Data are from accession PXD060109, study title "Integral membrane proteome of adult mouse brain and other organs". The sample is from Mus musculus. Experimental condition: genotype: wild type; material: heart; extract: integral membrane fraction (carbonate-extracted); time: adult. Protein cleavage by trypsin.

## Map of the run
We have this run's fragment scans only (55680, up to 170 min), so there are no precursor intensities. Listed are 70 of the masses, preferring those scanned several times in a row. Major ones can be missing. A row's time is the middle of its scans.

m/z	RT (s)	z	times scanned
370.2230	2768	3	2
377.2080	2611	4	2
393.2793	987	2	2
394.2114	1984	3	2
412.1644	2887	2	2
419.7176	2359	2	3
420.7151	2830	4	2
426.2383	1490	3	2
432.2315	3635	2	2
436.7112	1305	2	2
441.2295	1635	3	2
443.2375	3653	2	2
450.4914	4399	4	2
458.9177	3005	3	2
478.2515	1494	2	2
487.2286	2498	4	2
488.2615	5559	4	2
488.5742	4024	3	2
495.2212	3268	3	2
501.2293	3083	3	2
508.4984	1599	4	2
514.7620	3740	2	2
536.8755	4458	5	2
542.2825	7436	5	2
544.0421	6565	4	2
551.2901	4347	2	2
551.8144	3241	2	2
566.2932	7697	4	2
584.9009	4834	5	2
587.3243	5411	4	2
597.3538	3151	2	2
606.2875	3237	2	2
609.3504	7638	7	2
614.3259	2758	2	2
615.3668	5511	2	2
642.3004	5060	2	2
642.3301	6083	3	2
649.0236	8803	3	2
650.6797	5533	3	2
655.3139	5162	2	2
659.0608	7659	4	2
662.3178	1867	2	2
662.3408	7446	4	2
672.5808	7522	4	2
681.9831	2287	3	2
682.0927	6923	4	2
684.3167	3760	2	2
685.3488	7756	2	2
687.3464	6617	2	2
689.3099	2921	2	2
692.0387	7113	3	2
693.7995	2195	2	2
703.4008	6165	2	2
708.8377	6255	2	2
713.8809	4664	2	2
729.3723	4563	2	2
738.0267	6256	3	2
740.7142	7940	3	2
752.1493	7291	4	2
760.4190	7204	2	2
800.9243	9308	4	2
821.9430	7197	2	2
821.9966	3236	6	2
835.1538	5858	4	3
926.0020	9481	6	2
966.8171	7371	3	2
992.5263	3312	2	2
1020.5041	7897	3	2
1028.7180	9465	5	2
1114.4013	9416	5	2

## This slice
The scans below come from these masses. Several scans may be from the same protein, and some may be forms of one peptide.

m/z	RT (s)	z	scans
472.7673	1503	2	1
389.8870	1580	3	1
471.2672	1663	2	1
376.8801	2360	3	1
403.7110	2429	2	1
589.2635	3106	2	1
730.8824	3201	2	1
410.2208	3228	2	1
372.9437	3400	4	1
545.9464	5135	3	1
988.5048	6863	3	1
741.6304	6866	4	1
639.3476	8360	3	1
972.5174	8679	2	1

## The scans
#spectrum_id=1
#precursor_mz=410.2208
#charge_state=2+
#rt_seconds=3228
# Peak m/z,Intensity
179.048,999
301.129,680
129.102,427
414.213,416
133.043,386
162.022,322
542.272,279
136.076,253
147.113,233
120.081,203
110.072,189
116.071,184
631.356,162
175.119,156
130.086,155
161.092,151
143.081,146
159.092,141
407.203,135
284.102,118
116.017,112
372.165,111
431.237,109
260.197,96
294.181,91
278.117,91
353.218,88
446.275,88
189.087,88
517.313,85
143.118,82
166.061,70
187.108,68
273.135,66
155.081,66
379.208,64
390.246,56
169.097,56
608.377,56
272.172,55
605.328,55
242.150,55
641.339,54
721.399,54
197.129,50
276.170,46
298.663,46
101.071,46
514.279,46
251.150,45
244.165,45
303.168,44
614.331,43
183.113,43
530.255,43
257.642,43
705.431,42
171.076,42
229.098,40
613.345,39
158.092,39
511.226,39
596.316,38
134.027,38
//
Fragment assignments:
- y1-18, 129.102
- y1-17, 130.086
- y1, 147.113
- imm W, 159.092
- a2, 161.092
- b2-18, 171.076
- b2, 189.087
- y2, 260.197
- y3, 446.275
- y4, 517.313
- y5-17, 614.331
- y5, 631.356
Assignment: STNAWLK
Confidence in the match: 90%

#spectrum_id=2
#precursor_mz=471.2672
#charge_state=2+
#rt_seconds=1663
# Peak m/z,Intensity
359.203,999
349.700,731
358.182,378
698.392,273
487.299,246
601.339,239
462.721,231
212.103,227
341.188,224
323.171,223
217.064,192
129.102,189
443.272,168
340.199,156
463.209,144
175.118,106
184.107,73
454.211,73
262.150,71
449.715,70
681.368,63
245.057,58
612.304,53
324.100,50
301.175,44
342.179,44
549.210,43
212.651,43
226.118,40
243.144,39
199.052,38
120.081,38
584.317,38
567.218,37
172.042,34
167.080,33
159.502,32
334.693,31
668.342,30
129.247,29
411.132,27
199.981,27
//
Fragment assignments:
- y1, 175.118
- b2-17, 226.118
- b2, 243.144
- y2, 262.150
- b3-17, 323.171
- b3, 340.199
- y3-18, 341.188
- y3-17, 342.179
- y3, 359.203
- y5-18, 584.317
- y6-18, 681.368
Assignment: KNPRSPSR
Confidence in the match: 35%

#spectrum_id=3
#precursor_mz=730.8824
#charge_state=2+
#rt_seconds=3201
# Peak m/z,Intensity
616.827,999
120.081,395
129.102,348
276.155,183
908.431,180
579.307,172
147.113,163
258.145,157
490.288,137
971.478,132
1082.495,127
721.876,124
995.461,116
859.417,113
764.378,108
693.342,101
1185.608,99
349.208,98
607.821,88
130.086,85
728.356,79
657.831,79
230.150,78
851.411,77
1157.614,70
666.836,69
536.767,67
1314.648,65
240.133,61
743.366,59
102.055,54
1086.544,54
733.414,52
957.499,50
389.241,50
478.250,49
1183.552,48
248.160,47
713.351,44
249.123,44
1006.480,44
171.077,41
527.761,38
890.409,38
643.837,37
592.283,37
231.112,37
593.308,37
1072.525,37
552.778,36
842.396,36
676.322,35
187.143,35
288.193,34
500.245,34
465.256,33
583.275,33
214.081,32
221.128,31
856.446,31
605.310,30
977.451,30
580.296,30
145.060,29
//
Fragment assignments:
- imm E, 102.055
- y1-18, 129.102
- y1-17, 130.086
- y1, 147.113
- y2-18, 258.145
- y2, 276.155
- y3, 389.241
- y4, 490.288
- internal DLRD, 500.245
- b9-18^2+, 527.761
- b9^2+, 536.767
- b10^2+, 593.308
- y5, 605.310
- y10-18^2+, 607.821
- y10^2+, 616.827
- b11^2+, 657.831
- p-18^2+, 721.876
- b6, 728.356
- y6, 733.414
- b7, 856.446
- b8, 971.478
- b9, 1072.525
- a10, 1157.614
- b10, 1185.608
- b11, 1314.648
Assignment: LDLRDDKDTIEK
Confidence in the match: 99%
Another precursor seems to contribute: TKSENGLEFTSSGSANTETTK [z=3] - b2 230.150, y2 248.160, y3 349.208, y4 478.250, y6 693.342, y7 764.378, y8 851.411, b8 859.417, y9 908.431, y10 995.461, b9 1006.480, y11 1082.495

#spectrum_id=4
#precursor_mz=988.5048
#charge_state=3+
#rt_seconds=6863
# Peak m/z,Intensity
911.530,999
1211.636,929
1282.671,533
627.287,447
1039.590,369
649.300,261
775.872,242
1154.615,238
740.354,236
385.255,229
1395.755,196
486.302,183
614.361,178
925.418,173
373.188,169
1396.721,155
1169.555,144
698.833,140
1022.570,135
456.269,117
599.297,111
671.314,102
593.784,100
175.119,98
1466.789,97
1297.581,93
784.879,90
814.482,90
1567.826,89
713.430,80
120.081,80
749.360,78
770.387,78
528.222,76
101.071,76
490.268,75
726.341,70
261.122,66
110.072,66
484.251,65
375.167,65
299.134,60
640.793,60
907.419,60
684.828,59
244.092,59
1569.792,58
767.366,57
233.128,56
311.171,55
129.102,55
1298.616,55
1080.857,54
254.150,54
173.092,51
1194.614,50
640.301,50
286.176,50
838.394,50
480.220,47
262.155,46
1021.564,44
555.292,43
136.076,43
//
Fragment assignments:
- imm Q, 101.071
- imm H, 110.072
- imm F, 120.081
- internal TA, 173.092
- y1, 175.119
- internal DQ, 244.092
- internal TAL, 286.176
- internal PNS, 299.134
- internal VPN, 311.171
- internal PFQ, 373.188
- y3, 385.255
- y8^2+, 456.269
- y4, 486.302
- b5, 528.222
- a6, 599.297
- y5, 614.361
- b6, 627.287
- b12-18^2+, 640.301
- b12-17^2+, 640.793
- b12^2+, 649.300
- internal PNSPFQ, 671.314
- b13^2+, 698.833
- y6, 713.430
- b14-18^2+, 740.354
- b14^2+, 749.360
- b15-18^2+, 775.872
- b15^2+, 784.879
- y7, 814.482
- y8, 911.530
- b9, 925.418
- y9-17, 1022.570
- y9, 1039.590
- y10, 1154.615
- y11-17, 1194.614
- y11, 1211.636
- y12, 1282.671
- b12, 1297.581
- y13, 1395.755
- y14, 1466.789
- y15, 1567.826
Assignment: FGGEHVPNSPFQVTALAGDQPTVQTPLR
Confidence in the match: 99%

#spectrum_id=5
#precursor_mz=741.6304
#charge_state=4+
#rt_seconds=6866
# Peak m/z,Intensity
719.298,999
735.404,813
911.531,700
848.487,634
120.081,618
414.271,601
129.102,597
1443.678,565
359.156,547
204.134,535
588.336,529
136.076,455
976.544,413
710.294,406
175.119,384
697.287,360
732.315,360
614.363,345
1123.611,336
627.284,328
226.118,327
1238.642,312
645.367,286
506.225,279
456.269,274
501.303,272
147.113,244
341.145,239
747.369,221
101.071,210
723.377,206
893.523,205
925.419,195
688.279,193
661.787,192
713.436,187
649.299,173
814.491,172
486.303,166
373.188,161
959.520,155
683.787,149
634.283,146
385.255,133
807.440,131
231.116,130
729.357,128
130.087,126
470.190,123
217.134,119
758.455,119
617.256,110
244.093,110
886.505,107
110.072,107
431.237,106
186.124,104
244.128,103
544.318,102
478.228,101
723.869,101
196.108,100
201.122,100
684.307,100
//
Same neutral mass as scan 4, at another charge and at about the same time. Shared peaks include scan 4's b12^2+, y1, y3, y4, y5, y6, y8 and y8^2+.
Fragment assignments:
- imm Q, 101.071
- imm H, 110.072
- imm F, 120.081
- y1, 175.119
- internal GGE, 244.093
- internal DQP, 341.145
- internal PFQ, 373.188
- y3, 385.255
- y8^2+, 456.269
- y4, 486.303
- y5, 614.363
- b6, 627.284
- b12^2+, 649.299
- y6, 713.436
- y8-18, 893.523
- y8, 911.531
- b9, 925.419
Assignment: FGGEHVPNSPFQVTALAGDQPTVQTPLR
Confidence in the match: 90%

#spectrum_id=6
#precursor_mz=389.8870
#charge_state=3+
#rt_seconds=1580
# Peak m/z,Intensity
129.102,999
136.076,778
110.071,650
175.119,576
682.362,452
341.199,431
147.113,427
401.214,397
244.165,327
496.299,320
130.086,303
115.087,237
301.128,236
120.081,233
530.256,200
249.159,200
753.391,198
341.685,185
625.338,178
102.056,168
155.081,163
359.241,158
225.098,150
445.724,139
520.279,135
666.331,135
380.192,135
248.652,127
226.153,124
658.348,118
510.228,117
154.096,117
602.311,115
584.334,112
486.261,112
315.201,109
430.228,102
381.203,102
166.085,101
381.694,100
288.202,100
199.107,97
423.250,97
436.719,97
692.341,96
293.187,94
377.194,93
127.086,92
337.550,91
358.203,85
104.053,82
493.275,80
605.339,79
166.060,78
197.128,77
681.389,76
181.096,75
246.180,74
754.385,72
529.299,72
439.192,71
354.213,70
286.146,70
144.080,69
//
Fragment assignments:
- imm E, 102.056
- y1, 175.119
- b4-17, 380.192
- y3, 401.214
- b5-17, 493.275
- y9^2+, 520.279
- y4, 530.256
- y5, 658.348
Assignment: KGPNIKEPER
Confidence in the match: 90%
Another precursor seems to contribute: IYHSHVDAPK [z=3] - y1 147.113, y2 244.165, y3 315.201, y4 430.228, y5 529.299, y7 753.391

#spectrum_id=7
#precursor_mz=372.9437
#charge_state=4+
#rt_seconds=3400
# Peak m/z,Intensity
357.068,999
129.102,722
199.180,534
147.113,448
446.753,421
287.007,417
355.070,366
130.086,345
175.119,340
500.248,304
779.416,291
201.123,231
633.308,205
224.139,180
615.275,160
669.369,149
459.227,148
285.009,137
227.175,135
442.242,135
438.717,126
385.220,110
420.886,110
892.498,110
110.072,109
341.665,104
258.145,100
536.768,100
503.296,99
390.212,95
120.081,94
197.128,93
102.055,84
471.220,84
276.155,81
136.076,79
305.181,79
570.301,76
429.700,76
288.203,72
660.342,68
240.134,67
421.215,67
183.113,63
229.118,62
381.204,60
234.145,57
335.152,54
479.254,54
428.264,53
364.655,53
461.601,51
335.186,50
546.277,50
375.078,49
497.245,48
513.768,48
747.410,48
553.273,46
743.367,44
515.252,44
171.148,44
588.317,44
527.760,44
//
Relative to scan 3, the neutral mass is about 28.00 Da heavier. The peaks in common include scan 3's y1 and y2. Moved by the same mass: scan 3's y5 to 633.308.
Fragment assignments:
- imm E, 102.055
- y1-18, 129.102
- y1-17, 130.086
- y1, 147.113
- a2, 201.123
- b2, 229.118
- y2-18, 258.145
- y2, 276.155
- y6^2+, 381.204
- y10^3+, 420.886
- y7^2+, 438.717
- y11^3+, 459.227
- y5, 633.308
Assignment: LDLRDDKDT(fo)IEK
Confidence in the match: 80%

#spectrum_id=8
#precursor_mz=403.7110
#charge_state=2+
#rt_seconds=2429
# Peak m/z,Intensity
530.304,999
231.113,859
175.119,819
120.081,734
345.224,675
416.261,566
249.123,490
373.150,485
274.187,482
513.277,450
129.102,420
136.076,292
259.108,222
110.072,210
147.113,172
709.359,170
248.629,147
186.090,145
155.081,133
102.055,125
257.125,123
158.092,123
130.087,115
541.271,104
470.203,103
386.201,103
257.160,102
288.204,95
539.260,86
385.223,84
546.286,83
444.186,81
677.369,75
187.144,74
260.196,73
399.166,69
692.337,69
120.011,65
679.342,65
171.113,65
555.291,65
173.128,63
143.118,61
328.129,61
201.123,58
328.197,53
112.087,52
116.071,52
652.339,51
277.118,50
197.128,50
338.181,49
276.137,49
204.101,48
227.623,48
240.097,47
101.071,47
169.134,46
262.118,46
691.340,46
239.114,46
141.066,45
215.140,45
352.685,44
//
Fragment assignments:
- a1, 102.055
- imm R-17, 112.087
- imm F, 120.081
- internal AV-28, 143.118
- y1-17, 158.092
- internal AV, 171.113
- y1, 175.119
- a2, 249.123
- internal NAA, 257.125
- y2-17, 257.160
- b2-18, 259.108
- internal FN, 262.118
- y2, 274.187
- b2, 277.118
- y3-17, 328.197
- y3, 345.224
- b3-18, 373.150
- y4, 416.261
- b4-18, 444.186
- y5-17, 513.277
- y5, 530.304
- y6, 677.369
Assignment: EFNAAVR
Confidence in the match: 99%

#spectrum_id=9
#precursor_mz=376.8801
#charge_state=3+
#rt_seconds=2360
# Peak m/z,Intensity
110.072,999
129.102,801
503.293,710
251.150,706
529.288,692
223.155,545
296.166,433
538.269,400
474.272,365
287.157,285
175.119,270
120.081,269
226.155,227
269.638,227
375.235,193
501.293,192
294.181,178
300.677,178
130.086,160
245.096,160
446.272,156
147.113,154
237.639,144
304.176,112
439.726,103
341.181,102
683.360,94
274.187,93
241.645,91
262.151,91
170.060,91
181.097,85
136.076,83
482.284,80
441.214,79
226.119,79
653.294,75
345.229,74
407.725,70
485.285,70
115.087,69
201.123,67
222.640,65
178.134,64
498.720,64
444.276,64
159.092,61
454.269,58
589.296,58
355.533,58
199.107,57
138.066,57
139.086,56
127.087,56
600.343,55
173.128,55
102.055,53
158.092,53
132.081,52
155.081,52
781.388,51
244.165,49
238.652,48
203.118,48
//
Fragment assignments:
- imm F, 120.081
- y1-17, 158.092
- y1, 175.119
- internal PAG, 226.119
- y2, 274.187
- y6^2+, 300.677
- b2, 304.176
- y3, 375.235
- y4, 446.272
- y5-18, 485.285
- a5, 501.293
- y5, 503.293
- b5, 529.288
- y6, 600.343
- b7, 683.360
Assignment: FRPAGPGATVR
Confidence in the match: 99%
Another precursor seems to contribute: HLPKDPM(ox)FK [z=3] - y1 147.113, b2 251.150, y2 294.181, y3 441.214, y4 538.269, y5 653.294, y6 781.388

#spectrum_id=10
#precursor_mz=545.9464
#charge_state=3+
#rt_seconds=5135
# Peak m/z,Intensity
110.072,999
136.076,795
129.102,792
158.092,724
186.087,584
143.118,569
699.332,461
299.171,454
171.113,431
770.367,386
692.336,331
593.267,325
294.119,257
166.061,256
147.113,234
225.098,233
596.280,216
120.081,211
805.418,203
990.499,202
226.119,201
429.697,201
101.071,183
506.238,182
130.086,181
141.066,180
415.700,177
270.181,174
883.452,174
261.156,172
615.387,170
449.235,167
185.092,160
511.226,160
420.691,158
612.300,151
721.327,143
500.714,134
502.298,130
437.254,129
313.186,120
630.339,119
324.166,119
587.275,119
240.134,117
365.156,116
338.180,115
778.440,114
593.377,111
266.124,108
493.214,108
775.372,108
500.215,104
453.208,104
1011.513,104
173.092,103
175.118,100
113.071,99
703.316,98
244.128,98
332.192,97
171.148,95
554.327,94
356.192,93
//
Fragment assignments:
- imm Q, 101.071
- imm H, 110.072
- y1-18, 129.102
- y1-17, 130.086
- imm Y, 136.076
- y1, 147.113
- b1, 166.061
- y2-17, 244.128
- y2, 261.156
- a2, 266.124
- b2, 294.119
- internal LAN, 299.171
- internal AQI, 313.186
- y3, 332.192
- internal GLAN, 356.192
- b3, 365.156
- b7-18^2+, 420.691
- b7^2+, 429.697
- b4, 493.214
- y5, 502.298
- b8^2+, 511.226
- b10-18^2+, 587.275
- b10^2+, 596.280
- y6, 615.387
- b6-18, 703.316
- b6, 721.327
- y7, 778.440
Assignment: (fo)-HQAQIDHYLGLANK
Confidence in the match: 85%

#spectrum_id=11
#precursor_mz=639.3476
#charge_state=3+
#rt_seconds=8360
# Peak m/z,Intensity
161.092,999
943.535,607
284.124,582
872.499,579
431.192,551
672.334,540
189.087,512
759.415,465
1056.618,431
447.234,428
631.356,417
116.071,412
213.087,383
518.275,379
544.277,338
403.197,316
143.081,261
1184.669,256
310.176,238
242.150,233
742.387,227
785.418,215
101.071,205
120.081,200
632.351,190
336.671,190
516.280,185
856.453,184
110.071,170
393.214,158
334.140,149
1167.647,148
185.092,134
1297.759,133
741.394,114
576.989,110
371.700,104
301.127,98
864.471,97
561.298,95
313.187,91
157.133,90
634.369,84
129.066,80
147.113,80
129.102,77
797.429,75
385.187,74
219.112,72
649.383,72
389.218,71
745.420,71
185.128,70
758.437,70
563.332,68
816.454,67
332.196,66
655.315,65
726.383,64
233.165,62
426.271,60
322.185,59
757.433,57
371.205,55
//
Fragment assignments:
- imm Q, 101.071
- imm H, 110.071
- imm F, 120.081
- y1-18, 129.102
- y1, 147.113
- internal LA-28, 157.133
- a2, 161.092
- internal SP, 185.092
- internal LA, 185.128
- b2, 189.087
- internal PD, 213.087
- internal AF, 219.112
- internal IQ, 242.150
- internal PDA, 284.124
- internal HY, 301.127
- y2, 310.176
- internal QLA, 313.187
- internal LAH, 322.185
- internal AFI, 332.196
- internal DAF, 334.140
- y6-17^2+, 371.700
- internal FIQ, 389.218
- internal IQLA, 426.271
- internal PDAF, 431.192
- y3, 447.234
- y4, 518.275
- internal PDAFI, 544.277
- y5, 631.356
- y11^2+, 649.383
- internal PDAFIQ, 672.334
- y6-17, 742.387
- y13^2+, 758.437
- y6, 759.415
- y15^2+, 864.471
- y7, 872.499
- y8, 943.535
- y9, 1056.618
- y10-17, 1167.647
- y10, 1184.669
- y11, 1297.759
Assignment: TSPDAFIQLALQLAHYK
Confidence in the match: 99%

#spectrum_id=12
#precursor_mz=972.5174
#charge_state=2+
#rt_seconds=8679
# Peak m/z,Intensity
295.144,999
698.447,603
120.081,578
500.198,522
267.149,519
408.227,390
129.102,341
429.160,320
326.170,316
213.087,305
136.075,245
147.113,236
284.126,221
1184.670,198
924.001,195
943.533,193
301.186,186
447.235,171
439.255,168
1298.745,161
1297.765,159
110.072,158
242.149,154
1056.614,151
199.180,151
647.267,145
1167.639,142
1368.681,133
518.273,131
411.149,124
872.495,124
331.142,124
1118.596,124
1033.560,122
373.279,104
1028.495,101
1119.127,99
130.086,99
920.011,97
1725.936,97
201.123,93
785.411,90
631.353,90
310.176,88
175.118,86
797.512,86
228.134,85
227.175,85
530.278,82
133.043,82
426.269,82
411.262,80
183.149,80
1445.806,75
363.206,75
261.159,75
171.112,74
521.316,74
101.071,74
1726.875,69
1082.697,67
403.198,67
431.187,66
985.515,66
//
Relative to scan 11, this peptide measures about 28.00 Da heavier. Shared peaks include scan 11's y3, y4, y5, y7, y8, y9, y10 and y11.
Fragment assignments:
- imm Q, 101.071
- imm H, 110.072
- imm F, 120.081
- y1-18, 129.102
- y1-17, 130.086
- imm Y, 136.075
- y1, 147.113
- internal PDA, 284.126
- y2, 310.176
- b4-18, 411.149
- internal IQLA, 426.269
- b4, 429.160
- y3, 447.235
- b5, 500.198
- y4, 518.273
- y5, 631.353
- b6, 647.267
- y7, 872.495
- y8, 943.533
- y9, 1056.614
- y10-17, 1167.639
- y10, 1184.670
- y11, 1297.765
Assignment: (fo)-TSPDAFIQLALQLAHYK
Confidence in the match: 75%
Other possibilities: TS(fo)PDAFIQLALQLAHYK (prob. 10%); T(fo)SPDAFIQLALQLAHYK (prob. 5%)

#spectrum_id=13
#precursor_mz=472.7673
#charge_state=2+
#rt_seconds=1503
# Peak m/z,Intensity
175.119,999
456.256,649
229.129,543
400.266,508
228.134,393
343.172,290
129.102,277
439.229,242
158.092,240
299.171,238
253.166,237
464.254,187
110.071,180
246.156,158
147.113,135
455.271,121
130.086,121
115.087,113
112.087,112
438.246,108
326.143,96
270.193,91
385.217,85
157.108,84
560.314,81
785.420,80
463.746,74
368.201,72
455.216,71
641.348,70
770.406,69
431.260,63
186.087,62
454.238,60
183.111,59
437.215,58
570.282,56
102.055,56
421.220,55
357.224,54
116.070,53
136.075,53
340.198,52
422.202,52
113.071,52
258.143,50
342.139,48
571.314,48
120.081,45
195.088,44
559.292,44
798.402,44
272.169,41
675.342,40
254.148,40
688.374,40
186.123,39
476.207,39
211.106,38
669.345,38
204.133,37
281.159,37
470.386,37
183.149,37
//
Fragment assignments: none
Assignment: not identified

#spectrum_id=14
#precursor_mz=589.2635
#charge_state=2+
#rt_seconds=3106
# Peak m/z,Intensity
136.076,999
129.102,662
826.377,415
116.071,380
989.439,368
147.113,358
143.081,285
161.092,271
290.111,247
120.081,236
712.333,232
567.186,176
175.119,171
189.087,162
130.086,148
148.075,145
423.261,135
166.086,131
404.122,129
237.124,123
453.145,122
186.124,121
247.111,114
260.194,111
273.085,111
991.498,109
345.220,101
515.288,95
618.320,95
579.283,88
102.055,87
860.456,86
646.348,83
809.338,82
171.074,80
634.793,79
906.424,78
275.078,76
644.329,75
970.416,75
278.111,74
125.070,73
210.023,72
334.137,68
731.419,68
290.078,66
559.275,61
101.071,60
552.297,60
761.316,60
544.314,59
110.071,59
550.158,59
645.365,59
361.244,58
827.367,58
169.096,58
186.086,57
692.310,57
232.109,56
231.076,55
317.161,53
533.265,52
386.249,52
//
Fragment assignments:
- imm E, 102.055
- y1-18, 129.102
- y1-17, 130.086
- imm Y, 136.076
- y1, 147.113
- a2, 161.092
- b2-18, 171.074
- b2, 189.087
- y2, 260.194
- b3-18, 334.137
- internal NC(cam)E, 404.122
- y3, 423.261
- internal C(cam)EY, 453.145
- y4, 552.297
- internal YNC(cam)E, 567.186
- y5, 712.333
- y6, 826.377
- y7, 989.439
Assignment: STYNC(cam)EYIK
Confidence in the match: 99%

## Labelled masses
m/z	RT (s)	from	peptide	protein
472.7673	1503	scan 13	no label	-
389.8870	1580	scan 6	KGPNIKEPER	Pvr
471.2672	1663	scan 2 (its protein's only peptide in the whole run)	KNPRSPSR (only a guess)	Spata31h-ps1, if the peptide is right (rests on one peptide)
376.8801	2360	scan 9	FRPAGPGATVR	Art1
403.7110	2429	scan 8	EFNAAVR	Art1
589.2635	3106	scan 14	STYNC(cam)EYIK	Art1
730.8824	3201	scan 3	LDLRDDKDTIEK	Rac1 (or a close relative)
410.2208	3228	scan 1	STNAWLK	Pvr
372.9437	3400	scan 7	LDLRDDKDT(fo)IEK (uncertain)	Rac1 (or a close relative), if the peptide is right
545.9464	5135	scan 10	(fo)-HQAQIDHYLGLANK	Rtn4
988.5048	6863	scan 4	FGGEHVPNSPFQVTALAGDQPTVQTPLR	Flna
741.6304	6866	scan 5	FGGEHVPNSPFQVTALAGDQPTVQTPLR	Flna
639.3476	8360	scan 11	TSPDAFIQLALQLAHYK	Cpt1a
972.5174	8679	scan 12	(fo)-TSPDAFIQLALQLAHYK (site uncertain)	Cpt1a

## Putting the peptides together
- Scans 1 and 6: 2 peptides of Cd155 (Pvr, Q91WP1). These scans cover residues 84-93 and 134-140 of its 408 residues.
- Scans 8, 9 and 14: 3 peptides of GPI-linked NAD(P)(+)--arginine ADP-ribosyltransferase 1 (Art1, Q60935). These scans cover residues 126-132, 181-191 and 268-276 of its 325 residues.